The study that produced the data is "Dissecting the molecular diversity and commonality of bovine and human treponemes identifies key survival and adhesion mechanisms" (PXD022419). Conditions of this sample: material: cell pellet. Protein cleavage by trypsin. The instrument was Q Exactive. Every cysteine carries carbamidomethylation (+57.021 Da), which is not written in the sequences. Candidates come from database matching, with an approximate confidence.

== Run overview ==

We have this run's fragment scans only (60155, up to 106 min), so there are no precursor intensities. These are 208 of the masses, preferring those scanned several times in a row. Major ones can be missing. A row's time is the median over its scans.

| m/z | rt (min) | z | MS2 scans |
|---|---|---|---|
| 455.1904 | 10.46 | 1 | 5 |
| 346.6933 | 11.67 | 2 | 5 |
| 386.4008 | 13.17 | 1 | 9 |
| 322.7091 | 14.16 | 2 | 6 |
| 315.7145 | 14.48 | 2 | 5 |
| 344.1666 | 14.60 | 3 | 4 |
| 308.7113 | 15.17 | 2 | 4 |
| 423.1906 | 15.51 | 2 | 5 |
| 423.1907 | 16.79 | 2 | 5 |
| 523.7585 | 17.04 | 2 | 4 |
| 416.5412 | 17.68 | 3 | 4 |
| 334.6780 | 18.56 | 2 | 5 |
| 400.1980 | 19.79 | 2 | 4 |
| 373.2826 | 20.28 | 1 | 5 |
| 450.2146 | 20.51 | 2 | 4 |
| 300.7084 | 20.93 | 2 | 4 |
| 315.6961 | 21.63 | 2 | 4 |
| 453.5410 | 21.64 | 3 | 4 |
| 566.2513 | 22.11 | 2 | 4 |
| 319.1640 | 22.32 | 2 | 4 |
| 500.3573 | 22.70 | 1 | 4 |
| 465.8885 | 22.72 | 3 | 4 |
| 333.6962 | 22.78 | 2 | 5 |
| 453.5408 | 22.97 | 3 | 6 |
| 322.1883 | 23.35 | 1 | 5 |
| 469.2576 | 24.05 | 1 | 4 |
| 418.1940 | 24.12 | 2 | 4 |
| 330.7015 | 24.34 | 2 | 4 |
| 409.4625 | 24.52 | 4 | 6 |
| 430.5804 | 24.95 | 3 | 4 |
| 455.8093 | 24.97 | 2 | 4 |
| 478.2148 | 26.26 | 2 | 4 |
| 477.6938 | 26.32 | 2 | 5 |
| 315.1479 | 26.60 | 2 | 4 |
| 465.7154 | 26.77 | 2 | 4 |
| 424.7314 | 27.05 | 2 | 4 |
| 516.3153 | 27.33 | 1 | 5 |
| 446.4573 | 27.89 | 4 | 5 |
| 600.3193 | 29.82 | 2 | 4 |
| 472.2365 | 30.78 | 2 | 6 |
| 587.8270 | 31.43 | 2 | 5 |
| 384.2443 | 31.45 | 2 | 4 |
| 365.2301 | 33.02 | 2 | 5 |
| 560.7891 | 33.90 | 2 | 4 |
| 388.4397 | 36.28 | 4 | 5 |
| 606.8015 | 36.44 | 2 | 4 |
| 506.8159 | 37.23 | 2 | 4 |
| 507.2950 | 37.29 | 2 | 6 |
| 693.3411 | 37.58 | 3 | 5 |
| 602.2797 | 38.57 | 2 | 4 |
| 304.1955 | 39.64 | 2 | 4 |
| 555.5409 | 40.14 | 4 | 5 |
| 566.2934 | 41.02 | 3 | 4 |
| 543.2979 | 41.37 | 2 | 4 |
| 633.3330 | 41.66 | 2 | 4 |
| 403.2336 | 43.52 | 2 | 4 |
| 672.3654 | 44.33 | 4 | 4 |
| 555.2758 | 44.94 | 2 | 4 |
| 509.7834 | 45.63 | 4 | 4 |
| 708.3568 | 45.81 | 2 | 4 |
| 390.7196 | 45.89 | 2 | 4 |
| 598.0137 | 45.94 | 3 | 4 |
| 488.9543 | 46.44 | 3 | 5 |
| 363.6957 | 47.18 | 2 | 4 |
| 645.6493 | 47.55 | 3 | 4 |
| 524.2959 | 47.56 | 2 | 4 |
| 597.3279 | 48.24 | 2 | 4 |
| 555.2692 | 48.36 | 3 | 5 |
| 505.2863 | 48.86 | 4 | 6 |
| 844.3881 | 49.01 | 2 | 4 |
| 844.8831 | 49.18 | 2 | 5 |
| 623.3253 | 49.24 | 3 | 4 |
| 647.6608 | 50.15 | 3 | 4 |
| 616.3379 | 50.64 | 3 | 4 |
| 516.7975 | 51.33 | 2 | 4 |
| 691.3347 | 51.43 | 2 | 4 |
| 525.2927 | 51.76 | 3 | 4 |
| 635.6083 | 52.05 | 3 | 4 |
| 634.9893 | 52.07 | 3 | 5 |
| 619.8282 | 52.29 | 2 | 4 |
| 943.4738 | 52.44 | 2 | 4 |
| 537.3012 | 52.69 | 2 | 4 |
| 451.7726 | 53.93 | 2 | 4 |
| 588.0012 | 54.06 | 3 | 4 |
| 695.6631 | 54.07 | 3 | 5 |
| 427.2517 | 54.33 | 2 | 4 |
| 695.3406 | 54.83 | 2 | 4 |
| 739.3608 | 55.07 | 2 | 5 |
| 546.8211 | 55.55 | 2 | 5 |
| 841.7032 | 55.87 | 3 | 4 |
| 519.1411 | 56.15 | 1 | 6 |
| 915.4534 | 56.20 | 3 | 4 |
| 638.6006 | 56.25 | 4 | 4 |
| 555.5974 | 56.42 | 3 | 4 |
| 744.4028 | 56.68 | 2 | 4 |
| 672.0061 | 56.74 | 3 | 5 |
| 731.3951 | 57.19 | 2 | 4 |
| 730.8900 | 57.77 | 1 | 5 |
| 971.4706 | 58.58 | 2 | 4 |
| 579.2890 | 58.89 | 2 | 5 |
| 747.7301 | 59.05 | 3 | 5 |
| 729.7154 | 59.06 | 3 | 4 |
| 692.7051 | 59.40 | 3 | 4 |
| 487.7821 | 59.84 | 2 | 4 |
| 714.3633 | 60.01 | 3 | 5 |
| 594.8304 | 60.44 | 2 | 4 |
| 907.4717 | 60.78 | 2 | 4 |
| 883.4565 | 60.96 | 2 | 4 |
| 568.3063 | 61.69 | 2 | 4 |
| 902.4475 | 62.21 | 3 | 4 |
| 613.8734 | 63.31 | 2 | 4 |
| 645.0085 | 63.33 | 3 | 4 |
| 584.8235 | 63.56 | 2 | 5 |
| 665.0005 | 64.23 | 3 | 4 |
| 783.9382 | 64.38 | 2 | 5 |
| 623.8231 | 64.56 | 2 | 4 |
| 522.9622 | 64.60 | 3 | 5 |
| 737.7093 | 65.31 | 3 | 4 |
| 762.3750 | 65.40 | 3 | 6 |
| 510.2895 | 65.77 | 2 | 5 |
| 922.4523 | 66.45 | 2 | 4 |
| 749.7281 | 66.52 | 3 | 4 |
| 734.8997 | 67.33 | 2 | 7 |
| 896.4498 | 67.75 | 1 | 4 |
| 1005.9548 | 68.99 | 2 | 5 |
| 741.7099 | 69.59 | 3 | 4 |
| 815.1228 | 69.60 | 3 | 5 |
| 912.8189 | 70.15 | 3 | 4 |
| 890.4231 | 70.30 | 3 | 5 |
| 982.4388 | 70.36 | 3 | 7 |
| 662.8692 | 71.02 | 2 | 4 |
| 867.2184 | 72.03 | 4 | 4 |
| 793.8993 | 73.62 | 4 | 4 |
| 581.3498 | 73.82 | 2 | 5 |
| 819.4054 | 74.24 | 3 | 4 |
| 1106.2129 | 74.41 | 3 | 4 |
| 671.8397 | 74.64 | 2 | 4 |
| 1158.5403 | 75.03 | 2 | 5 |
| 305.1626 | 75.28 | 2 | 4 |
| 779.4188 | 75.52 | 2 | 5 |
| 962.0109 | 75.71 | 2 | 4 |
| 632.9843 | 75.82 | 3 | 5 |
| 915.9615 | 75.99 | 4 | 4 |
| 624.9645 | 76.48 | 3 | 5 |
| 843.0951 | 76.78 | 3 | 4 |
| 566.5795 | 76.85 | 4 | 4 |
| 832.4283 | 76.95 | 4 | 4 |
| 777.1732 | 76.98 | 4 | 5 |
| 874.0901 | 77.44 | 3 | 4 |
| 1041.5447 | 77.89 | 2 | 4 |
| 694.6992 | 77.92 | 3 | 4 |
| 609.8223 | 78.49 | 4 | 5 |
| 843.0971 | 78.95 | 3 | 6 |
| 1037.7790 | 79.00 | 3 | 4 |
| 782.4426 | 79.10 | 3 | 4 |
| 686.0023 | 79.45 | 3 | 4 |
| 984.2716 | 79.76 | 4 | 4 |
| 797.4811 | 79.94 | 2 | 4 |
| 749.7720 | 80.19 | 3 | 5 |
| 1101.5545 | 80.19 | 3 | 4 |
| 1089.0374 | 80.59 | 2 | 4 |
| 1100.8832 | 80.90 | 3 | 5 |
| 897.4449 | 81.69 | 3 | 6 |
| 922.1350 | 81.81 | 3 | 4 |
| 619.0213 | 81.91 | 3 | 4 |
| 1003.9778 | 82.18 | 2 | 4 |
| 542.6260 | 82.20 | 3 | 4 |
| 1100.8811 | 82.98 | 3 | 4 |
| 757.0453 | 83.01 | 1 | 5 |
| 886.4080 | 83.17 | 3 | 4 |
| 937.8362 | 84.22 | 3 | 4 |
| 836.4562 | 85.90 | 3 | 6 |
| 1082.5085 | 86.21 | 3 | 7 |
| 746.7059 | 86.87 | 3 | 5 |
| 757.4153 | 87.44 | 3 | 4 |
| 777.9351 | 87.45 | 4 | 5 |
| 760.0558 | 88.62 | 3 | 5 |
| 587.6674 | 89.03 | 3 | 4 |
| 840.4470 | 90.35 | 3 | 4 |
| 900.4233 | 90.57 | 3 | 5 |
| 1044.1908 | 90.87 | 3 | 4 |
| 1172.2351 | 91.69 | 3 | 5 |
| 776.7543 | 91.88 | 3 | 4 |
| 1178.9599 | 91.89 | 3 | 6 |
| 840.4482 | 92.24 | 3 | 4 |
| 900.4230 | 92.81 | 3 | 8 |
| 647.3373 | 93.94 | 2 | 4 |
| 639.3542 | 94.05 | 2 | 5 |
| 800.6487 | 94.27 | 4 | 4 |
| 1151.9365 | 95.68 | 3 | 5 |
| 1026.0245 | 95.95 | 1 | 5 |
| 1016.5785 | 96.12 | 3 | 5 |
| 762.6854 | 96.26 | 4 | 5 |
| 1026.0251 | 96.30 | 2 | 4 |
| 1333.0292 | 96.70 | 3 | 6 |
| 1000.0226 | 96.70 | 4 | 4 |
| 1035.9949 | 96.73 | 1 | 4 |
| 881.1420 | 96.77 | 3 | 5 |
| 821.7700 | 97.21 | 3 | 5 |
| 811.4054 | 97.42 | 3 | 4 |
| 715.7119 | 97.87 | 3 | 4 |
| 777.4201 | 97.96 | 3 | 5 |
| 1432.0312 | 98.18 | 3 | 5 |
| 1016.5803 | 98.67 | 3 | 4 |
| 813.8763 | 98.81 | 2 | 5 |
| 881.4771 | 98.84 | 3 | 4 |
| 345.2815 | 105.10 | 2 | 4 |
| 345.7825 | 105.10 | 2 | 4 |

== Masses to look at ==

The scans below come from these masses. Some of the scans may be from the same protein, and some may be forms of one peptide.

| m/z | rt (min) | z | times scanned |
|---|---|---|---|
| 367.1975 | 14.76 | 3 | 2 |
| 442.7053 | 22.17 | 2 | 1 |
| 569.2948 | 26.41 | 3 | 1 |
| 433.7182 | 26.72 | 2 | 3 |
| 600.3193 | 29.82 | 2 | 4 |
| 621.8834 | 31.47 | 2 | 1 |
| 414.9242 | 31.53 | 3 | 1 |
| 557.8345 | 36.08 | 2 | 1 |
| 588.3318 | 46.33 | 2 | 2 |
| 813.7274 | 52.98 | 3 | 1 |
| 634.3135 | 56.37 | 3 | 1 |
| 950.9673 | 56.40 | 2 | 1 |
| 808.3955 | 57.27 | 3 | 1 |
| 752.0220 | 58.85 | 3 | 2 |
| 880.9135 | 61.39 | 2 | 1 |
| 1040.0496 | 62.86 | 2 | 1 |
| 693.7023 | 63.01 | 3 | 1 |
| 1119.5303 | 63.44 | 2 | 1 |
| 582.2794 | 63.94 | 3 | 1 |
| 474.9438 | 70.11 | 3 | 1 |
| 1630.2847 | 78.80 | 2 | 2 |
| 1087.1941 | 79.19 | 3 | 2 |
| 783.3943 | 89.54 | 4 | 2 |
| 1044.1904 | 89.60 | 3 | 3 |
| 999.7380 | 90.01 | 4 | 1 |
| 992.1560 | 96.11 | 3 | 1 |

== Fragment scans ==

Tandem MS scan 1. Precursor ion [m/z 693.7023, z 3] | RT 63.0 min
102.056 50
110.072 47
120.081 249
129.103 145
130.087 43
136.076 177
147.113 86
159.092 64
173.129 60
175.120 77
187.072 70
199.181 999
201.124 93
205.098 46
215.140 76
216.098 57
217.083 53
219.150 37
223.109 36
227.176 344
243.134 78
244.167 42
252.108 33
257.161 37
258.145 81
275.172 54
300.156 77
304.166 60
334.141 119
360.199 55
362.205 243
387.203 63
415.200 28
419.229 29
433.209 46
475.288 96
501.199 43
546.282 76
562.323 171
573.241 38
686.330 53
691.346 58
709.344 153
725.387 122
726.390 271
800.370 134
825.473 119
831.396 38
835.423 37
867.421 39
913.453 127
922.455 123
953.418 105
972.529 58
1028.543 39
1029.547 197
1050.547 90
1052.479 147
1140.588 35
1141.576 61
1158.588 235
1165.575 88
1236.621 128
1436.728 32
Annotated peaks: 175.120 [y1+ +R] | 835.423 [y7+] | 922.455 [y8+ +S] | 1050.547 [y9+ +K] | 1165.575 [y10+ +D] | 1236.621 [y11+ +A] | 1436.728 [y13+ +SI] | 227.176 [b2+ +LI] | 1029.547 [b10+] | 825.473 [b8-H2O+] | 199.181 [a2+] | 300.156 [internal IAD] | 120.081 [Imm-F] | 159.092 [Imm-W]
Putative peptide: LITDVTSIADKSFNAAAWR (prob. 0.90)
From: BMP family ABC transporter substrate-binding protein (FUT82_05920, A0AAE6IST1, Treponema phagedenis)
Likely also present: SYAHNLNLIVEDYWGQR, charge 3, m/z 693.34; its peaks: 360.199 [y3+] | 546.282 [y4+] | 573.241 [b5+] | 686.330 [b6+] | 709.344 [y5+] | 800.370 [b7+] | 913.453 [b8+] | 953.418 [y7+] | 1052.479 [y8+]

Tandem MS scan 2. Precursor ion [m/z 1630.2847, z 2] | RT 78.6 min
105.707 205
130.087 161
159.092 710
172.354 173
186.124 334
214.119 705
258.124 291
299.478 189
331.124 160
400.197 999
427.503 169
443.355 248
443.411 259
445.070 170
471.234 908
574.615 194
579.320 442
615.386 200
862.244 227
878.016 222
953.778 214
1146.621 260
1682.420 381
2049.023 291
Annotated peaks: 579.320 [y5+] | 214.119 [b2+ +NV] | 400.197 [b3+ +W] | 471.234 [b4+ +A] | 130.087 [y1-NH3+] | 186.124 [a2+] | 258.124 [internal WA] | 331.124 [internal SDQ] | 159.092 [Imm-W]
Putative peptide: NVWAIGVDSDQYEDGIYAEGQSAVLTSMIK (prob. 0.60)
From: BMP family ABC transporter substrate-binding protein (FUT82_05920, A0AAE6IST1, Treponema phagedenis), if the peptide is right

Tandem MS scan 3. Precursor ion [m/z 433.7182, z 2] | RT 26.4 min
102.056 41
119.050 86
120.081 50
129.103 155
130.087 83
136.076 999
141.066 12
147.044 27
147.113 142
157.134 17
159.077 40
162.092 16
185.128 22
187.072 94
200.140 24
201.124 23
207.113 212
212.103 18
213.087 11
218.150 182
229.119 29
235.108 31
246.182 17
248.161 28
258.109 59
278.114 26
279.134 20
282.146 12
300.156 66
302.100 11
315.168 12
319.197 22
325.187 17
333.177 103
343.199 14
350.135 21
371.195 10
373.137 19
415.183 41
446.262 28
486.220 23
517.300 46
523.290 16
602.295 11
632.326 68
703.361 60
Annotated peaks: 147.113 [y1+ +K] | 218.150 [y2+ +A] | 333.177 [y3+ +D] | 446.262 [y4+ +L] | 517.300 [y5+ +A] | 632.326 [y6+ +D] | 703.361 [y7+ +A] | 235.108 [b2+ +YA] | 350.135 [b3+ +D] | 129.103 [y1-H2O+] | 130.087 [y1-NH3+] | 200.140 [y2-H2O+] | 201.124 [y2-NH3+] | 315.168 [y3-H2O+] | 207.113 [a2+] | 157.134 [internal AL-CO] | 159.077 [internal AD-CO] | 185.128 [internal AL] | 187.072 [internal AD] | 229.119 [internal LD] | 258.109 [internal ADA] | 300.156 [internal DAL] | 371.195 [internal ADAL] | 415.183 [internal DALD] | 136.076 [Imm-Y]
Putative peptide: YADALDAK (prob. 0.99)
From: BMP family ABC transporter substrate-binding protein (FUT82_05920, A0AAE6IST1, Treponema phagedenis)

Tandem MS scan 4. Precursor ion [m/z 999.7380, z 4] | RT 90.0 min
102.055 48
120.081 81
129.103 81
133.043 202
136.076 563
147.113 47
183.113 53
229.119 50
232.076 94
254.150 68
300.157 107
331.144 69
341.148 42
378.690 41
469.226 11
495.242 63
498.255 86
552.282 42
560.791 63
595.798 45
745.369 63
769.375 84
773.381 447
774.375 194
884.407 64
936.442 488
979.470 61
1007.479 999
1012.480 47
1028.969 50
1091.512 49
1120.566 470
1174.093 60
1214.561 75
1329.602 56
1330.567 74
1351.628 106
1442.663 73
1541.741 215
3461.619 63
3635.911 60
Annotated peaks: 147.113 [y1+ +K] | 498.255 [y4+ +YST] | 769.375 [y7+ +GVD] | 884.407 [y8+ +D] | 1012.480 [y9+ +K] | 1214.561 [y11+ +MA] | 1329.602 [y12+ +D] | 1442.663 [y13+ +L] | 1541.741 [y14+ +V] | 773.381 [b7+] | 936.442 [b8+ +Y] | 1007.479 [b9+ +A] | 1120.566 [b10+ +L] | 560.791 [b10++] | 1351.628 [b12+ +CA] | 1028.969 [b19++] | 129.103 [y1-H2O+] | 120.081 [b2-NH3++] | 495.242 [b9-H2O++] | 552.282 [b10-NH3++] | 229.119 [internal VE] | 232.076 [internal CA] | 300.157 [internal AVE] | 331.144 [internal CAV] | 102.055 [Imm-E] | 133.043 [Imm-C(cam)] | 136.076 [Imm-Y]
Putative peptide: RVESATEYALCAVEAGTFTGEIVVLDMAKDGVDYSTK (prob. 0.90)
From: BMP family ABC transporter substrate-binding protein (FUT82_05920, A0AAE6IST1, Treponema phagedenis)

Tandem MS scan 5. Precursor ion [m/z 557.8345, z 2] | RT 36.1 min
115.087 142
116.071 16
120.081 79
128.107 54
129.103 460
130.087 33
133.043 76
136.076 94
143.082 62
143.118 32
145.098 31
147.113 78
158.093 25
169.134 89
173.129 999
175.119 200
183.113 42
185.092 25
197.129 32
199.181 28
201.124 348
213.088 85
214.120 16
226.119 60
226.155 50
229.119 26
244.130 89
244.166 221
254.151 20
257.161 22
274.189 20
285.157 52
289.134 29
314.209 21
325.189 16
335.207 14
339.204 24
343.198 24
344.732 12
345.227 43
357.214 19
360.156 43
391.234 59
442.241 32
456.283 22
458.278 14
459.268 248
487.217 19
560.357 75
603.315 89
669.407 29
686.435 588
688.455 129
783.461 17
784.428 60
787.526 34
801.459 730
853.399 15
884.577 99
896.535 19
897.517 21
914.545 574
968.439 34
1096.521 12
Annotated peaks: 175.119 [y1+ +R] | 274.189 [y2+ +V] | 345.227 [y3+ +A] | 459.268 [y4+ +N] | 686.435 [y6+ +KV] | 801.459 [y7+ +D] | 914.545 [y8+ +I] | 201.124 [b2+ +SI] | 314.209 [b3+ +I] | 158.093 [y1-NH3+] | 257.161 [y2-NH3+] | 442.241 [y4-NH3+] | 669.407 [y6-NH3+] | 335.207 [y6-NH3++] | 784.428 [y7-NH3+] | 896.535 [y8-H2O+] | 897.517 [y8-NH3+] | 183.113 [b2-H2O+] | 173.129 [a2+] | 214.120 [internal VN] | 229.119 [internal ID] | 244.130 [internal DK] | 285.157 [internal VNA] | 357.214 [internal IDK] | 456.283 [internal IDKV]
Putative peptide: SIIDKVNAVR (prob. 0.99)
From: BMP family ABC transporter substrate-binding protein (FUT82_05920, A0AAE6IST1, Treponema phagedenis)
Likely also present: AAVTACKDSYPDFPK, charge 3, m/z 557.27; its peaks: 143.082 [b2+] | 147.113 [y1+] | 244.166 [y2+] | 343.198 [b4+] | 391.234 [y3+] | 603.315 [y5+] | 968.439 [y8+]

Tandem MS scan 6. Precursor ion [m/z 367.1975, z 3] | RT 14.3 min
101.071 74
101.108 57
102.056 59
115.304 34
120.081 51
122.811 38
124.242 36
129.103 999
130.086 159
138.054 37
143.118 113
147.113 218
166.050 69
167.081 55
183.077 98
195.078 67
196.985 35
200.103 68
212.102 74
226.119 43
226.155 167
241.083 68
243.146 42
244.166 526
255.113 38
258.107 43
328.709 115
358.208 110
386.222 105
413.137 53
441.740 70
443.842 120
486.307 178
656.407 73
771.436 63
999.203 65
Annotated peaks: 147.113 [y1+ +K] | 244.166 [y2+ +P] | 358.208 [y3+ +N] | 486.307 [y4+ +K] | 656.407 [y6+ +GI] | 328.709 [y6++] | 771.436 [y7+ +D] | 386.222 [y7++] | 200.103 [b2+ +AQ] | 129.103 [y1-H2O+] | 130.086 [y1-NH3+] | 226.155 [y2-H2O+] | 441.740 [y8-H2O++] | 183.077 [b2-NH3+] | 212.102 [internal NP] | 243.146 [internal KN] | 258.107 [internal QE] | 101.071 [Imm-Q] | 101.108 [Imm-K] | 102.056 [Imm-E]
Putative peptide: AQEDGIKNPK (prob. 0.99)
From: BMP family ABC transporter substrate-binding protein (FUT82_05920, A0AAE6IST1, Treponema phagedenis)

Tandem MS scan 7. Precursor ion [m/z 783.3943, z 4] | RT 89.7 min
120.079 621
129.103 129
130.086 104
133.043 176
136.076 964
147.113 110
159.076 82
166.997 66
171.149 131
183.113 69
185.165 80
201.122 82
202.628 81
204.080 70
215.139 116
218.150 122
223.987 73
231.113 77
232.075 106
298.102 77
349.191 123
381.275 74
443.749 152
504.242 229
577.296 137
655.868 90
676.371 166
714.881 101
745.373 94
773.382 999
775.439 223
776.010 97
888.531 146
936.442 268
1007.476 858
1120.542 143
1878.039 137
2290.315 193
Against scan 4, the neutral mass is about 865.37 Da lighter. Shared peaks include that scan's b7+, b8+, b9+ and y1+. Moved by the same mass: that scan's y11+ to 349.191 (y3+ here), y13+ to 577.296 (y5+ here), y14+ to 676.371 (y6+ here).
Annotated peaks: 147.113 [y1+ +K] | 218.150 [y2+ +A] | 349.191 [y3+ +M] | 577.296 [y5+ +LD] | 676.371 [y6+ +V] | 775.439 [y7+ +V] | 888.531 [y8+ +I] | 773.382 [b7+] | 936.442 [b8+ +Y] | 1007.476 [b9+ +A] | 504.242 [b9++] | 129.103 [y1-H2O+] | 130.086 [y1-NH3+] | 201.122 [y2-NH3+] | 120.079 [b2-NH3++] | 159.076 [internal SA] | 204.080 [internal CA-CO] | 232.075 [internal CA] | 133.043 [Imm-C(cam)] | 136.076 [Imm-Y]
Putative peptide: RVESATEYALCAVEAGTFTGEIVVLDMAK (prob. 0.90)
From: BMP family ABC transporter substrate-binding protein (FUT82_05920, A0AAE6IST1, Treponema phagedenis)

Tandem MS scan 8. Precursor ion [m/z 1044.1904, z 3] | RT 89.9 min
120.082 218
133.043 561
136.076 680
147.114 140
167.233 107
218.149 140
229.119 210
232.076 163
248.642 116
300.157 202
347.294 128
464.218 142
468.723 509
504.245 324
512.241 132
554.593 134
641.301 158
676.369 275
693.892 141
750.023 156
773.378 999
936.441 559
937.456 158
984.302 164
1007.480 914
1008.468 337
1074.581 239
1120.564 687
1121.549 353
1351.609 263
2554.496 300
The same neutral mass as scan 7, in a different charge state and at about the same time. Recurring here: that scan's b7+, b8+, b9+, b9++, y1+, y2+ and y6+.
Annotated peaks: 147.114 [y1+ +K] | 218.149 [y2+ +A] | 464.218 [y4+ +DM] | 676.369 [y6+ +VL] | 1074.581 [y10+] | 773.378 [b7+] | 936.441 [b8+ +Y] | 468.723 [b8++] | 1007.480 [b9+ +A] | 504.245 [b9++] | 1120.564 [b10+ +L] | 229.119 [internal VE] | 232.076 [internal CA] | 300.157 [internal AVE] | 120.082 [Imm-F] | 133.043 [Imm-C(cam)] | 136.076 [Imm-Y]
Putative peptide: RVESATEYALCAVEAGTFTGEIVVLDMAK (prob. 0.90)
From: BMP family ABC transporter substrate-binding protein (FUT82_05920, A0AAE6IST1, Treponema phagedenis)

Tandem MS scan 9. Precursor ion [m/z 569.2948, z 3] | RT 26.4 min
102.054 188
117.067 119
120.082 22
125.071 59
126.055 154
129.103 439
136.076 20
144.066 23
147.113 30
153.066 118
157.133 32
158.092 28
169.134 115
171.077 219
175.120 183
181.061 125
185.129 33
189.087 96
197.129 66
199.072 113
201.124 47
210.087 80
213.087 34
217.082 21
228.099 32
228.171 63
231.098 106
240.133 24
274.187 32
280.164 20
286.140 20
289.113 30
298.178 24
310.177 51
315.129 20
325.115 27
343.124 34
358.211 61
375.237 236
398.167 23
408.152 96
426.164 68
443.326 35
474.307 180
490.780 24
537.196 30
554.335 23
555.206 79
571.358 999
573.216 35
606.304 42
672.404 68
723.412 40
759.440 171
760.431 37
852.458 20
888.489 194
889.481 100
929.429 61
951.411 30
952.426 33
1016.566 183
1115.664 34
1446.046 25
Annotated peaks: 175.120 [y1+ +R] | 274.187 [y2+ +V] | 375.237 [y3+ +T] | 474.307 [y4+ +V] | 571.358 [y5+ +P] | 672.404 [y6+ +T] | 759.440 [y7+ +S] | 888.489 [y8+ +E] | 1016.566 [y9+ +K] | 1115.664 [y10+ +V] | 217.082 [b2+ +ES] | 158.092 [y1-NH3+] | 358.211 [y3-NH3+] | 554.335 [y5-NH3+] | 199.072 [b2-H2O+] | 343.124 [b4-H2O+] | 573.216 [b6-H2O+] | 929.429 [b9-H2O+] | 102.054 [a1+] | 189.087 [a2+] | 169.134 [internal PV-CO] | 197.129 [internal PV] | 201.124 [internal VT] | 213.087 [internal TE-H2O] | 228.171 [internal VK] | 231.098 [internal TE] | 286.140 [internal STP] | 298.178 [internal TPV]
Putative peptide: ESGSTEVKESTPVTVR (prob. 0.99)
From: BMP family ABC transporter substrate-binding protein (FUT82_05920, A0AAE6IST1, Treponema phagedenis)

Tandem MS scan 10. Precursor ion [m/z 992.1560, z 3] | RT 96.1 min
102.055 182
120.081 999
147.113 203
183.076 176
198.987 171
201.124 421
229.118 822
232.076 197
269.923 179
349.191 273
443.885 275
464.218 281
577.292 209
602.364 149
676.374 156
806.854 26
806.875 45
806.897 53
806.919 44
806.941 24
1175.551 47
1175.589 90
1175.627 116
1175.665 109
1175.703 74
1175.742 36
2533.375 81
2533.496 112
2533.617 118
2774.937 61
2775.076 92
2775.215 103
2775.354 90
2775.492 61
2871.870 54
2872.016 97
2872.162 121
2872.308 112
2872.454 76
Compared with scan 7, the neutral mass is about 156.10 Da lighter. Recurring here: that scan's y1+, y3+, y5+ and y6+.
Annotated peaks: 147.113 [y1+ +K] | 349.191 [y3+ +MA] | 464.218 [y4+ +D] | 577.292 [y5+ +L] | 676.374 [y6+ +V] | 1175.627 [y11+] | 229.118 [b2+ +VE] | 201.124 [a2+] | 232.076 [internal CA] | 102.055 [Imm-E] | 120.081 [Imm-F]
Putative peptide: VESATEYALCAVEAGTFTGEIVVLDMAK (prob. 0.90)
From: BMP family ABC transporter substrate-binding protein (FUT82_05920, A0AAE6IST1, Treponema phagedenis)

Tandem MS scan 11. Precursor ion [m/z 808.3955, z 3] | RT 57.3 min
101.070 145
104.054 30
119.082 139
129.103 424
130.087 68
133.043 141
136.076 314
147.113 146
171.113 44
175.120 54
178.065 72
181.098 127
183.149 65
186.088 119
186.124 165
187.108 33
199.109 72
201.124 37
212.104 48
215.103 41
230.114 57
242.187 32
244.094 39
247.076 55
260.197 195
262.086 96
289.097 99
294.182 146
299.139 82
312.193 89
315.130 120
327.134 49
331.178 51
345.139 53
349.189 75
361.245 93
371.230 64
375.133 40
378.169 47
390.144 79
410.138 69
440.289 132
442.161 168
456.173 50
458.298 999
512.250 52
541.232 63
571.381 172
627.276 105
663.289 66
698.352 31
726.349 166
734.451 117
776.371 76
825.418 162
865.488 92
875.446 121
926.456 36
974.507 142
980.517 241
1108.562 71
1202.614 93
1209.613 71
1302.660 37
Annotated peaks: 147.113 [y1+ +K] | 260.197 [y2+ +L] | 361.245 [y3+ +T] | 458.298 [y4+ +P] | 571.381 [y5+ +L] | 734.451 [y6+ +Y] | 865.488 [y7+ +M] | 980.517 [y8+ +D] | 1108.562 [y9+ +Q] | 1209.613 [y10+ +T] | 186.124 [b2+ +GK] | 349.189 [b3+ +Y] | 512.250 [b4+ +Y] | 627.276 [b5+ +D] | 726.349 [b6+ +V] | 825.418 [b7+ +V] | 926.456 [b8+ +T] | 129.103 [y1-H2O+] | 130.087 [y1-NH3+] | 242.187 [y2-H2O+] | 440.289 [y4-H2O+] | 331.178 [b3-H2O+] | 698.352 [a6+] | 171.113 [internal PT-CO] | 181.098 [internal PT-H2O] | 187.108 [internal DV-CO] | 199.109 [internal PT] | 201.124 [internal VT] | 212.104 [internal QT-H2O] | 215.103 [internal DV] | 230.114 [internal QT] | 244.094 [internal QD] | 247.076 [internal DM] | 262.086 [internal TC] | 289.097 [internal CQ] | 294.182 [internal LPT-H2O] | 299.139 [internal YY-CO] | 312.193 [internal LPT] | 327.134 [internal YY] | 345.139 [internal TQD] | 375.133 [internal QDM] | 378.169 [internal YDV] | 390.144 [internal TCQ] | 410.138 [internal DMY] | 442.161 [internal YYD] | 541.232 [internal YYDV] | 101.070 [Imm-Q] | 104.054 [Imm-M] | 133.043 [Imm-C(cam)] | 136.076 [Imm-Y]
Putative peptide: GKYYDVVTCQTQDMYLPTLK (prob. 0.99)
From: BMP family ABC transporter substrate-binding protein (FUT82_05920, A0AAE6IST1, Treponema phagedenis)

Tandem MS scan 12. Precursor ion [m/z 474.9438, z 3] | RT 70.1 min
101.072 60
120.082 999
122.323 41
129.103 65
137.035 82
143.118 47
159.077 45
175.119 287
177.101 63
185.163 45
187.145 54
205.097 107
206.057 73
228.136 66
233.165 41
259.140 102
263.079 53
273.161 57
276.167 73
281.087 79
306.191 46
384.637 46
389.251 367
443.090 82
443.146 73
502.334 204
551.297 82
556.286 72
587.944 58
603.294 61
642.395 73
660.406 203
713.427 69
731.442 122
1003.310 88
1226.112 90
Annotated peaks: 175.119 [y1+ +R] | 276.167 [y2+ +T] | 389.251 [y3+ +I] | 502.334 [y4+ +I] | 660.406 [y6+ +GT] | 731.442 [y7+ +A] | 205.097 [b2+ +FG] | 259.140 [y2-NH3+] | 642.395 [y6-H2O+] | 713.427 [y7-H2O+] | 177.101 [a2+] | 159.077 [internal GT] | 228.136 [internal IGG] | 120.082 [Imm-F]
Putative peptide: FGFIGGIAGTIITR (prob. 0.99)
From: BMP family ABC transporter substrate-binding protein (FUT82_05920, A0AAE6IST1, Treponema phagedenis)

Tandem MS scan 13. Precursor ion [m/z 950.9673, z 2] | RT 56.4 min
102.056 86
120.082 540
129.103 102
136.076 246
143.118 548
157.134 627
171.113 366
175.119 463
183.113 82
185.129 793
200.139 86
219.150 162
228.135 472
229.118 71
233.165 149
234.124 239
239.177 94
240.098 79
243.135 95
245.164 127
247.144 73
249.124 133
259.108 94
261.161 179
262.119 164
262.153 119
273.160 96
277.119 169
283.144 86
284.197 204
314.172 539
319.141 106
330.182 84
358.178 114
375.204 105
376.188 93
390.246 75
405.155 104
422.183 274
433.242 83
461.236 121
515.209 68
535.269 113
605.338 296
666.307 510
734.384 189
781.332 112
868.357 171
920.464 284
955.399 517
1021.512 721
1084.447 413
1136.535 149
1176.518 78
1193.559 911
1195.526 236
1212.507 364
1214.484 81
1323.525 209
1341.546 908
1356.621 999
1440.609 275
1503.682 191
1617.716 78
Annotated peaks: 175.119 [y1+ +R] | 390.246 [y3+ +SK] | 605.338 [y5+ +NT] | 734.384 [y6+ +E] | 920.464 [y7+ +W] | 1021.512 [y8+ +T] | 1136.535 [y9+ +D] | 1193.559 [y10+ +G] | 1356.621 [y11+ +Y] | 1503.682 [y12+ +F] | 1617.716 [y13+ +N] | 171.113 [b2+ +GI] | 284.197 [b3+ +L] | 1176.518 [y10-NH3+] | 143.118 [a2+] | 375.204 [internal LNF] | 102.056 [Imm-E] | 120.082 [Imm-F] | 136.076 [Imm-Y]
Putative peptide: GILNFYGDTWENTSKR (prob. 0.99)
From: BMP family ABC transporter substrate-binding protein (FUT82_05920, A0AAE6IST1, Treponema phagedenis)
Likely also present: ALEFVEQESSDMICSR, charge 2, m/z 950.93; its peaks: 185.129 [b2+] | 262.153 [y2+] | 314.172 [b3+] | 422.183 [y3+] | 535.269 [y4+] | 666.307 [y5+] | 781.332 [y6+] | 955.399 [y8+] | 1084.447 [y9+] | 1212.507 [y10+] | 1341.546 [y11+] | 1440.609 [y12+]

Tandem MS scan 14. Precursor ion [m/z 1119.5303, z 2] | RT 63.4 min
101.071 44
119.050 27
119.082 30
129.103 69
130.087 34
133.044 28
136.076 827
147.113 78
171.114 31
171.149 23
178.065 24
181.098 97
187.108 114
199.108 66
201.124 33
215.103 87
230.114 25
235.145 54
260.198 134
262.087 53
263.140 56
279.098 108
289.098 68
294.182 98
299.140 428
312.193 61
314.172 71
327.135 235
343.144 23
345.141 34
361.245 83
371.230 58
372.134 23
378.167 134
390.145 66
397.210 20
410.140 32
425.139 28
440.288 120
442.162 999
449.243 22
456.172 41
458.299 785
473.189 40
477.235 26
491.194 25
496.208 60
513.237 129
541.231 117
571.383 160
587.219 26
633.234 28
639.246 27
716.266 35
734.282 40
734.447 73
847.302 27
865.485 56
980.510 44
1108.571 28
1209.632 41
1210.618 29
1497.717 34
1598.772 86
Against scan 11, this peptide measures about 185.12 Da lighter. The peaks in common include scan 11's y3+, y4+, y5+, y6+, y7+, y8+, y9+ and y10+. Moved by the same mass: that scan's b4+ to 327.135 (b2+ here), b5+ to 442.162 (b3+ here), b6+ to 541.231 (b4+ here).
Annotated peaks: 147.113 [y1+ +K] | 260.198 [y2+ +L] | 361.245 [y3+ +T] | 458.299 [y4+ +P] | 571.383 [y5+ +L] | 734.447 [y6+ +Y] | 865.485 [y7+ +M] | 980.510 [y8+ +D] | 1108.571 [y9+ +Q] | 1209.632 [y10+ +T] | 1497.717 [y12+ +CQ] | 1598.772 [y13+ +T] | 327.135 [b2+ +YY] | 442.162 [b3+ +D] | 541.231 [b4+ +V] | 129.103 [y1-H2O+] | 130.087 [y1-NH3+] | 440.288 [y4-H2O+] | 299.140 [a2+] | 513.237 [a4+] | 171.114 [internal PT-CO] | 181.098 [internal PT-H2O] | 187.108 [internal DV-CO] | 199.108 [internal PT] | 201.124 [internal VT] | 215.103 [internal DV] | 230.114 [internal QT] | 262.087 [internal TC] | 279.098 [internal YD] | 289.098 [internal CQ] | 294.182 [internal LPT-H2O] | 312.193 [internal LPT] | 314.172 [internal DVV] | 345.141 [internal TQD] | 372.134 [internal TCQ-H2O] | 378.167 [internal YDV] | 390.145 [internal TCQ] | 410.140 [internal DMY] | 477.235 [internal YDVV] | 491.194 [internal TCQT] | 101.071 [Imm-Q] | 133.044 [Imm-C(cam)] | 136.076 [Imm-Y]
Putative peptide: YYDVVTCQTQDMYLPTLK (prob. 0.99)
From: BMP family ABC transporter substrate-binding protein (FUT82_05920, A0AAE6IST1, Treponema phagedenis)

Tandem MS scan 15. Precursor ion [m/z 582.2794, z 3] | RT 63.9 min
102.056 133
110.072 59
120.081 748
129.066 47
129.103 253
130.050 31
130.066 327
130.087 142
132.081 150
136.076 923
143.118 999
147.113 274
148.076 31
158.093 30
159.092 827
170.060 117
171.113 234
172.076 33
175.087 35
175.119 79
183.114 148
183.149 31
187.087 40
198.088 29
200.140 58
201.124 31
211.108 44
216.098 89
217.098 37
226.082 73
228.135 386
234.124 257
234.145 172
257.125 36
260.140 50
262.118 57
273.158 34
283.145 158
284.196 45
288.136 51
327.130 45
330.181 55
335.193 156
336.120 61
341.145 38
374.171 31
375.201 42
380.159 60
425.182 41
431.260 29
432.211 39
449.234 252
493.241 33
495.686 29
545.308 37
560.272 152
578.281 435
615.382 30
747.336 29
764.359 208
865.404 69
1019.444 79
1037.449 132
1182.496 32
Compared with scan 13, the neutral mass is about 156.10 Da lighter. Recurring here: scan 13's b2+ and b3+. Moved by the same mass: scan 13's y3+ to 234.145 (y2+ here), y5+ to 449.234 (y4+ here), y6+ to 578.281 (y5+ here), y7+ to 764.359 (y6+ here), y8+ to 865.404 (y7+ here).
Annotated peaks: 147.113 [y1+ +K] | 234.145 [y2+ +S] | 335.193 [y3+ +T] | 449.234 [y4+ +N] | 578.281 [y5+ +E] | 764.359 [y6+ +W] | 865.404 [y7+ +T] | 1037.449 [y9+ +GD] | 171.113 [b2+ +GI] | 284.196 [b3+ +L] | 545.308 [b5+ +NF] | 129.103 [y1-H2O+] | 130.087 [y1-NH3+] | 159.092 [y3-H2O++] | 432.211 [y4-NH3+] | 560.272 [y5-H2O+] | 747.336 [y6-NH3+] | 374.171 [y6-NH3++] | 1019.444 [y9-H2O+] | 1182.496 [y10-H2O+] | 143.118 [a2+] | 198.088 [internal NT-H2O] | 200.140 [internal LN-CO] | 216.098 [internal NT] | 228.135 [internal LN] | 234.124 [internal NF-CO] | 260.140 [internal TW-CO] | 262.118 [internal NF] | 288.136 [internal TW] | 336.120 [internal YGD] | 375.201 [internal LNF] | 425.182 [internal NFY] | 102.056 [Imm-E] | 120.081 [Imm-F] | 136.076 [Imm-Y]
Putative peptide: GILNFYGDTWENTSK (prob. 0.99)
From: BMP family ABC transporter substrate-binding protein (FUT82_05920, A0AAE6IST1, Treponema phagedenis)

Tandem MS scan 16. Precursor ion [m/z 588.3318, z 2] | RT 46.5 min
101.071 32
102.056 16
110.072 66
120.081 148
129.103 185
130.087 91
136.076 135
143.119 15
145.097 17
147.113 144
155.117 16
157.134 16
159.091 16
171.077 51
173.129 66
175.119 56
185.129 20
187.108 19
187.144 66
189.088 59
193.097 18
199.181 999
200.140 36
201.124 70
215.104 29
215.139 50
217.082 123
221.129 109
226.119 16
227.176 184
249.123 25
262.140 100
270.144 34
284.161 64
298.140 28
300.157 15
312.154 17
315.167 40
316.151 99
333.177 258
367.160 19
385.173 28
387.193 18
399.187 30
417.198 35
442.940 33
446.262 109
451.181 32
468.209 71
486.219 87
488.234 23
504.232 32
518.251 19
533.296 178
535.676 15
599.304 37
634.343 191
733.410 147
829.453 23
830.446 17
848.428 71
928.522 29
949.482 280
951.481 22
Compared with scan 1, this peptide measures about 903.44 Da lighter. The peaks in common include that scan's b2+. Moved by the same mass: that scan's y9+ to 147.113 (y1+ here), y10+ to 262.140 (y2+ here), y11+ to 333.177 (y3+ here), y13+ to 533.296 (y5+ here).
Annotated peaks: 147.113 [y1+ +K] | 262.140 [y2+ +D] | 333.177 [y3+ +A] | 446.262 [y4+ +I] | 533.296 [y5+ +S] | 634.343 [y6+ +T] | 733.410 [y7+ +V] | 949.482 [y9+ +TD] | 227.176 [b2+ +LI] | 129.103 [y1-H2O+] | 130.087 [y1-NH3+] | 315.167 [y3-H2O+] | 316.151 [y3-NH3+] | 199.181 [a2+] | 157.134 [internal IA-CO] | 171.077 [internal TS-H2O] | 173.129 [internal VT-CO] | 185.129 [internal IA] | 187.108 [internal DV-CO] | 187.144 [internal IT-CO] | 189.088 [internal TS] | 201.124 [internal VT] | 215.104 [internal DV] | 215.139 [internal IT] | 217.082 [internal TD] | 300.157 [internal IAD] | 417.198 [internal TDVT]
Putative peptide: LITDVTSIADK (prob. 0.99)
From: BMP family ABC transporter substrate-binding protein (FUT82_05920, A0AAE6IST1, Treponema phagedenis)

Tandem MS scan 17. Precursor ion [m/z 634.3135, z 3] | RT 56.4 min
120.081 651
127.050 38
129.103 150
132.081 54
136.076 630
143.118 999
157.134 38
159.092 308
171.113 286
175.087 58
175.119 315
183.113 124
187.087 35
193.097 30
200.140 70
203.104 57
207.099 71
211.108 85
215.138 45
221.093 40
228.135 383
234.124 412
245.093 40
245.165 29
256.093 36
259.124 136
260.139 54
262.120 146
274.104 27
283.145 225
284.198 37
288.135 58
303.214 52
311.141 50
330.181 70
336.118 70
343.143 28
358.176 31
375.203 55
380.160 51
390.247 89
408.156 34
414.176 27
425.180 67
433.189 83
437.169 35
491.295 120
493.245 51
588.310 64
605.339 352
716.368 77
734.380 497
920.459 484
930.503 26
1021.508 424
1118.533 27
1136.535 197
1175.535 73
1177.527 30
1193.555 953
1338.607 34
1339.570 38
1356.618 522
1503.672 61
Same neutral mass as scan 13, at another charge and at about the same time. Recurring here: that scan's y3+, y5+, y6+, y7+, y8+, y9+, y10+ and y11+.
Annotated peaks: 175.119 [y1+ +R] | 303.214 [y2+ +K] | 390.247 [y3+ +S] | 491.295 [y4+ +T] | 605.339 [y5+ +N] | 734.380 [y6+ +E] | 920.459 [y7+ +W] | 1021.508 [y8+ +T] | 1136.535 [y9+ +D] | 1193.555 [y10+ +G] | 1356.618 [y11+ +Y] | 171.113 [b2+ +GI] | 284.198 [b3+ +L] | 588.310 [y5-NH3+] | 716.368 [y6-H2O+] | 1118.533 [y9-H2O+] | 1175.535 [y10-H2O+] | 1338.607 [y11-H2O+] | 143.118 [a2+] | 193.097 [internal YG-CO] | 200.140 [internal LN-CO] | 221.093 [internal YG] | 228.135 [internal LN] | 234.124 [internal NF-CO] | 256.093 [internal GDT-H2O] | 260.139 [internal TW-CO] | 262.120 [internal NF] | 274.104 [internal GDT] | 283.145 [internal FY-CO] | 288.135 [internal TW] | 311.141 [internal FY] | 336.118 [internal YGD] | 375.203 [internal LNF] | 425.180 [internal NFY] | 437.169 [internal YGDT] | 120.081 [Imm-F] | 136.076 [Imm-Y] | 159.092 [Imm-W]
Putative peptide: GILNFYGDTWENTSKR (prob. 0.99)
From: BMP family ABC transporter substrate-binding protein (FUT82_05920, A0AAE6IST1, Treponema phagedenis)

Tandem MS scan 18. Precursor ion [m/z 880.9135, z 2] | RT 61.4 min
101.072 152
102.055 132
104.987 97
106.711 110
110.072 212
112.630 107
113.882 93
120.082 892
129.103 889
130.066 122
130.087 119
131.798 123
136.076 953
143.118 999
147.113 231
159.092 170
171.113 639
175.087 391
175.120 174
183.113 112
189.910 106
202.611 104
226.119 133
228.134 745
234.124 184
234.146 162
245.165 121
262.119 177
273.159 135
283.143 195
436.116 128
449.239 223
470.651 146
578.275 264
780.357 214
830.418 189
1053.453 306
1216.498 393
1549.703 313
Against scan 15, the neutral mass is about 16.00 Da heavier. Shared peaks include scan 15's b2+, y1+, y2+, y4+ and y5+. Shifted by that mass: that scan's y6+ to 780.357, y9+ to 1053.453.
Annotated peaks: 147.113 [y1+ +K] | 234.146 [y2+ +S] | 449.239 [y4+ +NT] | 578.275 [y5+ +E] | 780.357 [y6+ +W[Oxidation]] | 1053.453 [y9+ +GDT] | 1216.498 [y10+ +Y] | 171.113 [b2+ +GI] | 129.103 [y1-H2O+] | 130.087 [y1-NH3+] | 143.118 [a2+] | 228.134 [internal LN] | 234.124 [internal NF-CO] | 262.119 [internal NF] | 102.055 [Imm-E] | 120.082 [Imm-F] | 136.076 [Imm-Y] | 159.092 [Imm-W]
Putative peptide: GILNFYGDTW[Oxidation]ENTSK (prob. 0.90)
From: BMP family ABC transporter substrate-binding protein (FUT82_05920, A0AAE6IST1, Treponema phagedenis)

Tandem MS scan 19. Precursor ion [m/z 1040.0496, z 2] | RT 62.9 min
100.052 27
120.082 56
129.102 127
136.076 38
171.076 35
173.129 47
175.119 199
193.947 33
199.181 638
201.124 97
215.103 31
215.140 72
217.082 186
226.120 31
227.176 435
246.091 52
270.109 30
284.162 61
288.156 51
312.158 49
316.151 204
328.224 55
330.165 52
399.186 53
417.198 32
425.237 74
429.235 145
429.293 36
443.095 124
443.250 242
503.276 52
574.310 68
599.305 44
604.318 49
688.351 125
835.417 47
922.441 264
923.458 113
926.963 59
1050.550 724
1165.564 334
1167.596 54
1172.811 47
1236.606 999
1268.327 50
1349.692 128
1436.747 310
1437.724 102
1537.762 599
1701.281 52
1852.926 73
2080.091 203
The same neutral mass as scan 1, at another charge and at about the same time. Recurring here: scan 1's b2+, y1+, y7+, y8+, y9+, y10+, y11+ and y13+.
Annotated peaks: 175.119 [y1+ +R] | 503.276 [y4+ +AAW] | 574.310 [y5+ +A] | 688.351 [y6+ +N] | 835.417 [y7+ +F] | 922.441 [y8+ +S] | 1050.550 [y9+ +K] | 1165.564 [y10+ +D] | 1236.606 [y11+ +A] | 1349.692 [y12+ +I] | 1436.747 [y13+ +S] | 1537.762 [y14+ +T] | 1852.926 [y17+ +TDV] | 926.963 [y17++] | 227.176 [b2+ +LI] | 328.224 [b3+ +T] | 443.250 [b4+ +D] | 425.237 [b4-H2O+] | 199.181 [a2+] | 173.129 [internal VT-CO] | 201.124 [internal VT] | 215.103 [internal DV] | 215.140 [internal IT] | 217.082 [internal TD] | 288.156 [internal VTS] | 312.158 [internal ITD-H2O] | 316.151 [internal TDV] | 330.165 [internal ITD] | 417.198 [internal TDVT] | 429.235 [internal ITDV] | 120.082 [Imm-F]
Putative peptide: LITDVTSIADKSFNAAAWR (prob. 0.99)
From: BMP family ABC transporter substrate-binding protein (FUT82_05920, A0AAE6IST1, Treponema phagedenis)

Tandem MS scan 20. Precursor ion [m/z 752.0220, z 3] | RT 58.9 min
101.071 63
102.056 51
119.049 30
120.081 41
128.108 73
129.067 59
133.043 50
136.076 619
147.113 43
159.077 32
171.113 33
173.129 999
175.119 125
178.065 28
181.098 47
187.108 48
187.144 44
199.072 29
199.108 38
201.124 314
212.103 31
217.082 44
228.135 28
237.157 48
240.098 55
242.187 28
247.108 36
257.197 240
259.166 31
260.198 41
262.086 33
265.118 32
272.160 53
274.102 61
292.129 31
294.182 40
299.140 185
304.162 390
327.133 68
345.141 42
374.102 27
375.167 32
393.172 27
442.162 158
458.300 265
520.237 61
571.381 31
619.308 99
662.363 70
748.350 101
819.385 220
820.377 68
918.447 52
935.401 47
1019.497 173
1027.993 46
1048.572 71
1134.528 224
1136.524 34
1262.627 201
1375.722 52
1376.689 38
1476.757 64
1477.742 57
Relative to scan 14, the neutral mass is about 16.00 Da heavier. Shared peaks include scan 14's b2+, b3+, y1+, y2+, y4+ and y5+.
Annotated peaks: 147.113 [y1+ +K] | 260.198 [y2+ +L] | 458.300 [y4+ +PT] | 571.381 [y5+ +L] | 327.133 [b2+ +YY] | 442.162 [b3+ +D] | 242.187 [y2-H2O+] | 748.350 [y12-H2O++] | 299.140 [a2+] | 345.141 [internal TQD] | 101.071 [Imm-Q] | 133.043 [Imm-C(cam)] | 136.076 [Imm-Y]
Putative peptide: YYDVVTCQTQDM[Oxidation]YLPTLK (prob. 0.90)
From: BMP family ABC transporter substrate-binding protein (FUT82_05920, A0AAE6IST1, Treponema phagedenis)
Likely also present: SIASEGAYTLKDTVAEVTDER, charge 3, m/z 752.38; its peaks: 175.119 [y1+] | 201.124 [b2+] | 272.160 [b3+] | 304.162 [y2+] | 520.237 [y4+] | 619.308 [y5+] | 819.385 [y7+] | 1019.497 [y9+] | 1134.528 [y10+] | 1262.627 [y11+] | 1476.757 [y13+]

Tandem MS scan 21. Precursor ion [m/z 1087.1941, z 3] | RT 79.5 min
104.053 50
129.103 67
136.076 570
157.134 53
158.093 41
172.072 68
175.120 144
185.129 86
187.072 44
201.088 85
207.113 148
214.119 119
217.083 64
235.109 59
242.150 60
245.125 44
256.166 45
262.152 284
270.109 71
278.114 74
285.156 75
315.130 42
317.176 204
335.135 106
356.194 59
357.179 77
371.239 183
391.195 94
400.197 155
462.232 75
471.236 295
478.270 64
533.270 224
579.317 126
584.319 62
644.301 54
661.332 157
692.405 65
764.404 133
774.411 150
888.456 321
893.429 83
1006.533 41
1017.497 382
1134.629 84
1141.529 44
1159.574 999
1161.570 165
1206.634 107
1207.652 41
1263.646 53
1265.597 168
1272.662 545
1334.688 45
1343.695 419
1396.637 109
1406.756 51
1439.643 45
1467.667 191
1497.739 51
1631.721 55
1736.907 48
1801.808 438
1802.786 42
Annotated peaks: 478.270 [y4+] | 579.317 [y5+ +T] | 692.405 [y6+ +L] | 1134.629 [y11+] | 1263.646 [y12+ +E] | 1334.688 [y13+ +A] | 214.119 [b2+ +NV] | 400.197 [b3+ +W] | 471.236 [b4+ +A] | 584.319 [b5+ +I] | 129.103 [y1-H2O+] | 104.053 [Imm-M] | 136.076 [Imm-Y]
Putative peptide: NVWAIGVDSDQYEDGIYAEGQSAVLTSMIK (prob. 0.90)
From: BMP family ABC transporter substrate-binding protein (FUT82_05920, A0AAE6IST1, Treponema phagedenis)
Likely also present: ADLGAYQNRFEMAYNGIAIAAENLQAAESR, charge 3, m/z 1086.53; its peaks: 175.120 [y1+] | 187.072 [b2+] | 262.152 [y2+] | 357.179 [b4+] | 391.195 [y3+] | 462.232 [y4+] | 533.270 [y5+] | 774.411 [y7+] | 888.456 [y8+] | 1017.497 [y9+] | 1159.574 [y11+] | 1265.597 [b11+] | 1272.662 [y12+] | 1343.695 [y13+] | 1396.637 [b12+] | 1467.667 [b13+]

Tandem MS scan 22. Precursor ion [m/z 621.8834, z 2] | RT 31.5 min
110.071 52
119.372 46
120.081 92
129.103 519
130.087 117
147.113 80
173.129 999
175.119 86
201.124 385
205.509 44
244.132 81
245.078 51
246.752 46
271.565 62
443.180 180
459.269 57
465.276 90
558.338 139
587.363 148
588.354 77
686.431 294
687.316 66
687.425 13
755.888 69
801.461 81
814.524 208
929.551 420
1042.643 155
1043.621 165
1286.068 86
Relative to scan 5, this peptide measures about 128.10 Da heavier. The peaks in common include that scan's b2+. Moved by the same mass: that scan's y4+ to 587.363 (y5+ here), y6+ to 814.524 (y7+ here), y7+ to 929.551 (y8+ here), y8+ to 1042.643 (y9+ here).
Annotated peaks: 147.113 [y1+ +K] | 587.363 [y5+] | 686.431 [y6+ +V] | 814.524 [y7+ +K] | 929.551 [y8+ +D] | 465.276 [y8++] | 1042.643 [y9+ +I] | 201.124 [b2+ +SI] | 129.103 [y1-H2O+] | 130.087 [y1-NH3+] | 173.129 [a2+] | 244.132 [internal DK]
Putative peptide: SIIDKVNAVRK (prob. 0.99)
From: BMP family ABC transporter substrate-binding protein (FUT82_05920, A0AAE6IST1, Treponema phagedenis)

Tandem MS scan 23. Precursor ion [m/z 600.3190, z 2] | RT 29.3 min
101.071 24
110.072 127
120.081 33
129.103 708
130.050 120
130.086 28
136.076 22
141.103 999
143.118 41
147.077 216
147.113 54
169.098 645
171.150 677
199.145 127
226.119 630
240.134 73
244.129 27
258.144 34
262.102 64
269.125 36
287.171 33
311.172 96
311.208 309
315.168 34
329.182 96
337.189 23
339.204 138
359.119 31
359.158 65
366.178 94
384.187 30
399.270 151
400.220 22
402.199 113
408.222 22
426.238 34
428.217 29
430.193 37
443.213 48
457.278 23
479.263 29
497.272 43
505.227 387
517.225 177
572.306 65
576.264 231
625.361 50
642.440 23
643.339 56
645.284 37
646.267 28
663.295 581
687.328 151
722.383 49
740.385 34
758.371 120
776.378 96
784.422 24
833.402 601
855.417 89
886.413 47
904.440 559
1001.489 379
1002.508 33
Annotated peaks: 147.077 [y1+ +Q] | 262.102 [y2+ +D] | 505.227 [y4+ +KD] | 576.264 [y5+ +A] | 663.295 [y6+ +S] | 776.378 [y7+ +L] | 833.402 [y8+ +G] | 904.440 [y9+ +A] | 1001.489 [y10+ +P] | 199.145 [b2+ +VV] | 130.050 [y1-NH3+] | 359.119 [y3-H2O+] | 645.284 [y6-H2O+] | 646.267 [y6-NH3+] | 758.371 [y7-H2O+] | 171.150 [a2+] | 141.103 [internal PA-CO] | 169.098 [internal PA] | 226.119 [internal PAG] | 240.134 [internal GLS-H2O] | 244.129 [internal KD] | 258.144 [internal GLS] | 287.171 [internal SAK] | 315.168 [internal AKD] | 329.182 [internal AGLS] | 339.204 [internal PAGL] | 359.158 [internal KDD] | 402.199 [internal SAKD] | 426.238 [internal PAGLS] | 430.193 [internal AKDD] | 497.272 [internal PAGLSA] | 101.071 [Imm-Q]
Putative peptide: VVPAGLSAKDDQ (prob. 0.99)
From: BMP family ABC transporter substrate-binding protein (FUT82_05920, A0AAE6IST1, Treponema phagedenis)

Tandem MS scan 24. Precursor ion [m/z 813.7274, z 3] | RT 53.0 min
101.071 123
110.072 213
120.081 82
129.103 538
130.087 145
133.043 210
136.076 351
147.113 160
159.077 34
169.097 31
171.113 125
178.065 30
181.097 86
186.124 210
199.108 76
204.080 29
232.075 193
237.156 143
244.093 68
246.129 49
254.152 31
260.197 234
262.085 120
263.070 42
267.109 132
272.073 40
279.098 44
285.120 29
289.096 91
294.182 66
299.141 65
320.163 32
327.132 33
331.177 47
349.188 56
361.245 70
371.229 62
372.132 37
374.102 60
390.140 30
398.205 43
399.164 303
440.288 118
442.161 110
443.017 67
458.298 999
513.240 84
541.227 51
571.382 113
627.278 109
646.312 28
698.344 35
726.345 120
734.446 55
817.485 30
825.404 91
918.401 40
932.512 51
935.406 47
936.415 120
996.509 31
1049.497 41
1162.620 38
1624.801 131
Against scan 11, this peptide measures about 16.00 Da heavier. Shared peaks include that scan's b5+, b6+, y1+, y2+, y3+, y4+, y5+ and y6+. Moved by the same mass: that scan's y8+ to 996.509.
Annotated peaks: 147.113 [y1+ +K] | 260.197 [y2+ +L] | 361.245 [y3+ +T] | 458.298 [y4+ +P] | 571.382 [y5+ +L] | 734.446 [y6+ +Y] | 996.509 [y8+ +DM[Oxidation]] | 186.124 [b2+ +GK] | 349.188 [b3+ +Y] | 627.278 [b5+ +YD] | 726.345 [b6+ +V] | 129.103 [y1-H2O+] | 130.087 [y1-NH3+] | 440.288 [y4-H2O+] | 817.485 [y7-CH4SO+] | 932.512 [y8-CH4SO+] | 169.097 [b2-NH3+] | 331.177 [b3-H2O+] | 171.113 [internal PT-CO] | 181.097 [internal PT-H2O] | 199.108 [internal PT] | 244.093 [internal QD] | 262.085 [internal TC] | 263.070 [internal DM[Oxidation]] | 279.098 [internal YD] | 289.096 [internal CQ] | 299.141 [internal YY-CO] | 327.132 [internal YY] | 442.161 [internal YYD] | 541.227 [internal YYDV] | 101.071 [Imm-Q] | 133.043 [Imm-C(cam)] | 136.076 [Imm-Y]
Putative peptide: GKYYDVVTCQTQDM[Oxidation]YLPTLK (prob. 0.99)
From: BMP family ABC transporter substrate-binding protein (FUT82_05920, A0AAE6IST1, Treponema phagedenis)

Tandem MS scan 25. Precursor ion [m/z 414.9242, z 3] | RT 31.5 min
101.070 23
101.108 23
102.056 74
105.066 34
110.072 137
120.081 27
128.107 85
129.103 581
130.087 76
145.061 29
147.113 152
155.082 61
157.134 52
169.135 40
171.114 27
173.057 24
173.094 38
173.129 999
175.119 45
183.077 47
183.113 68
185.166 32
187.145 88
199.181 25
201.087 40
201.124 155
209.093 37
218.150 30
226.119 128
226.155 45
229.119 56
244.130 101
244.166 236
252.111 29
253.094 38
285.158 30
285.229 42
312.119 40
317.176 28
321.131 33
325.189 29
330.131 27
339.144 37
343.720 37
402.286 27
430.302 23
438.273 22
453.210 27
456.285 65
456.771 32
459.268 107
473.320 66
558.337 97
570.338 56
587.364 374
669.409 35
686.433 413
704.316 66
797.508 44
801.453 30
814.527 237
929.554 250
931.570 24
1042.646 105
The same neutral mass as scan 22, in a different charge state and at about the same time. Shared peaks include scan 22's b2+, y1+, y5+, y6+, y7+, y8+ and y9+.
Annotated peaks: 147.113 [y1+ +K] | 402.286 [y3+ +VR] | 473.320 [y4+ +A] | 587.364 [y5+ +N] | 686.433 [y6+ +V] | 343.720 [y6++] | 814.527 [y7+ +K] | 929.554 [y8+ +D] | 1042.646 [y9+ +I] | 201.124 [b2+ +SI] | 129.103 [y1-H2O+] | 130.087 [y1-NH3+] | 570.338 [y5-NH3+] | 669.409 [y6-NH3+] | 797.508 [y7-NH3+] | 456.771 [y8-NH3++] | 183.113 [b2-H2O+] | 173.129 [a2+] | 171.114 [internal AV] | 229.119 [internal ID] | 244.130 [internal DK] | 285.158 [internal VNA] | 456.285 [internal IDKV] | 101.108 [Imm-K]
Putative peptide: SIIDKVNAVRK (prob. 0.99)
From: BMP family ABC transporter substrate-binding protein (FUT82_05920, A0AAE6IST1, Treponema phagedenis)

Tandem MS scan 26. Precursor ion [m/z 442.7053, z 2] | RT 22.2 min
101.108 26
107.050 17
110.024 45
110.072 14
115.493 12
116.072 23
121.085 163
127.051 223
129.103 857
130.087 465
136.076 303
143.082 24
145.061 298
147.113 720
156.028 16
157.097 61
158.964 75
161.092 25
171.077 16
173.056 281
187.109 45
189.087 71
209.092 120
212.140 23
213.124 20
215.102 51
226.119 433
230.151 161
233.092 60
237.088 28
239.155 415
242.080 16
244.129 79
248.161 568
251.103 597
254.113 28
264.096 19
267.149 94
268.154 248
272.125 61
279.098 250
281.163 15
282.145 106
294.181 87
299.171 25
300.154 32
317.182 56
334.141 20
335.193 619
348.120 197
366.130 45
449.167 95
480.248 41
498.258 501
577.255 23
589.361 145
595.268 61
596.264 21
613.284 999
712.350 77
Annotated peaks: 147.113 [y1+ +K] | 248.161 [y2+ +T] | 335.193 [y3+ +S] | 498.258 [y4+ +Y] | 613.284 [y5+ +D] | 712.350 [y6+ +V] | 173.056 [b2+ +DG] | 272.125 [b3+ +V] | 129.103 [y1-H2O+] | 130.087 [y1-NH3+] | 230.151 [y2-H2O+] | 317.182 [y3-H2O+] | 480.248 [y4-H2O+] | 595.268 [y5-H2O+] | 254.113 [b3-H2O+] | 145.061 [a2+] | 244.129 [a3+] | 157.097 [internal GV] | 161.092 [internal ST-CO] | 171.077 [internal ST-H2O] | 187.109 [internal VD-CO] | 189.087 [internal ST] | 215.102 [internal VD] | 233.092 [internal YS-H2O] | 251.103 [internal YS] | 279.098 [internal DY] | 348.120 [internal DYS-H2O] | 366.130 [internal DYS] | 101.108 [Imm-K] | 136.076 [Imm-Y]
Putative peptide: DGVDYSTK (prob. 0.99)
From: BMP family ABC transporter substrate-binding protein (FUT82_05920, A0AAE6IST1, Treponema phagedenis)

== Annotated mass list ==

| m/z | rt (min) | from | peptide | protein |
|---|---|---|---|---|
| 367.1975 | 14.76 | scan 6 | AQEDGIKNPK | BMP family ABC transporter substrate-binding protein (A0AAE6IST1) |
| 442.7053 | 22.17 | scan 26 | DGVDYSTK | BMP family ABC transporter substrate-binding protein (A0AAE6IST1) |
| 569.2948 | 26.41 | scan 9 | ESGSTEVKESTPVTVR | BMP family ABC transporter substrate-binding protein (A0AAE6IST1) |
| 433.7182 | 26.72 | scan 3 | YADALDAK | BMP family ABC transporter substrate-binding protein (A0AAE6IST1) |
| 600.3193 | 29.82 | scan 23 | VVPAGLSAKDDQ | BMP family ABC transporter substrate-binding protein (A0AAE6IST1) |
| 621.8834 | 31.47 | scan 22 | SIIDKVNAVRK | BMP family ABC transporter substrate-binding protein (A0AAE6IST1) |
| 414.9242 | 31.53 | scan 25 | SIIDKVNAVRK | BMP family ABC transporter substrate-binding protein (A0AAE6IST1) |
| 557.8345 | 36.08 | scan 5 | SIIDKVNAVR | BMP family ABC transporter substrate-binding protein (A0AAE6IST1) |
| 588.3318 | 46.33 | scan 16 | LITDVTSIADK | BMP family ABC transporter substrate-binding protein (A0AAE6IST1) |
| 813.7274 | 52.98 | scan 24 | GKYYDVVTCQTQDM[Oxidation]YLPTLK | BMP family ABC transporter substrate-binding protein (A0AAE6IST1) |
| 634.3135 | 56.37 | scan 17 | GILNFYGDTWENTSKR | BMP family ABC transporter substrate-binding protein (A0AAE6IST1) |
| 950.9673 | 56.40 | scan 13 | GILNFYGDTWENTSKR | BMP family ABC transporter substrate-binding protein (A0AAE6IST1) |
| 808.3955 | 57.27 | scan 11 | GKYYDVVTCQTQDMYLPTLK | BMP family ABC transporter substrate-binding protein (A0AAE6IST1) |
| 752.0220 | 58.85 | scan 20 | YYDVVTCQTQDM[Oxidation]YLPTLK | BMP family ABC transporter substrate-binding protein (A0AAE6IST1) |
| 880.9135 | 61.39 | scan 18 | GILNFYGDTW[Oxidation]ENTSK | BMP family ABC transporter substrate-binding protein (A0AAE6IST1) |
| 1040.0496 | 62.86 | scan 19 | LITDVTSIADKSFNAAAWR | BMP family ABC transporter substrate-binding protein (A0AAE6IST1) |
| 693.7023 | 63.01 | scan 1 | LITDVTSIADKSFNAAAWR | BMP family ABC transporter substrate-binding protein (A0AAE6IST1) |
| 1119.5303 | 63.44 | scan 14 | YYDVVTCQTQDMYLPTLK | BMP family ABC transporter substrate-binding protein (A0AAE6IST1) |
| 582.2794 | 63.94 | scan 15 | GILNFYGDTWENTSK | BMP family ABC transporter substrate-binding protein (A0AAE6IST1) |
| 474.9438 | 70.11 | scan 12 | FGFIGGIAGTIITR | BMP family ABC transporter substrate-binding protein (A0AAE6IST1) |
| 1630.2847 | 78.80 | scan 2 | NVWAIGVDSDQYEDGIYAEGQSAVLTSMIK (uncertain) | BMP family ABC transporter substrate-binding protein (A0AAE6IST1), if the peptide is right |
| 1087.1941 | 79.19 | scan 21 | NVWAIGVDSDQYEDGIYAEGQSAVLTSMIK | BMP family ABC transporter substrate-binding protein (A0AAE6IST1) |
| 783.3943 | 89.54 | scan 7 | RVESATEYALCAVEAGTFTGEIVVLDMAK | BMP family ABC transporter substrate-binding protein (A0AAE6IST1) |
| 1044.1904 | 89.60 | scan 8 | RVESATEYALCAVEAGTFTGEIVVLDMAK | BMP family ABC transporter substrate-binding protein (A0AAE6IST1) |
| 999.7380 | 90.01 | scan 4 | RVESATEYALCAVEAGTFTGEIVVLDMAKDGVDYSTK | BMP family ABC transporter substrate-binding protein (A0AAE6IST1) |
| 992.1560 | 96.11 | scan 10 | VESATEYALCAVEAGTFTGEIVVLDMAK | BMP family ABC transporter substrate-binding protein (A0AAE6IST1) |

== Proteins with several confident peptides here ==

- Scans 1, 3, 4, 5, 6, 7, 8, 9, 10, 11, 12, 13, 14, 15, 16, 17, 18, 19, 20, 21, 22, 23, 24, 25 and 26: 18 peptides of BMP family ABC transporter substrate-binding protein (FUT82_05920, A0AAE6IST1, Treponema phagedenis). These scans cover residues 30-100, 168-191, 262-328, 335-345 and 358-377 of its 377 residues. Scan 2 may belong here too.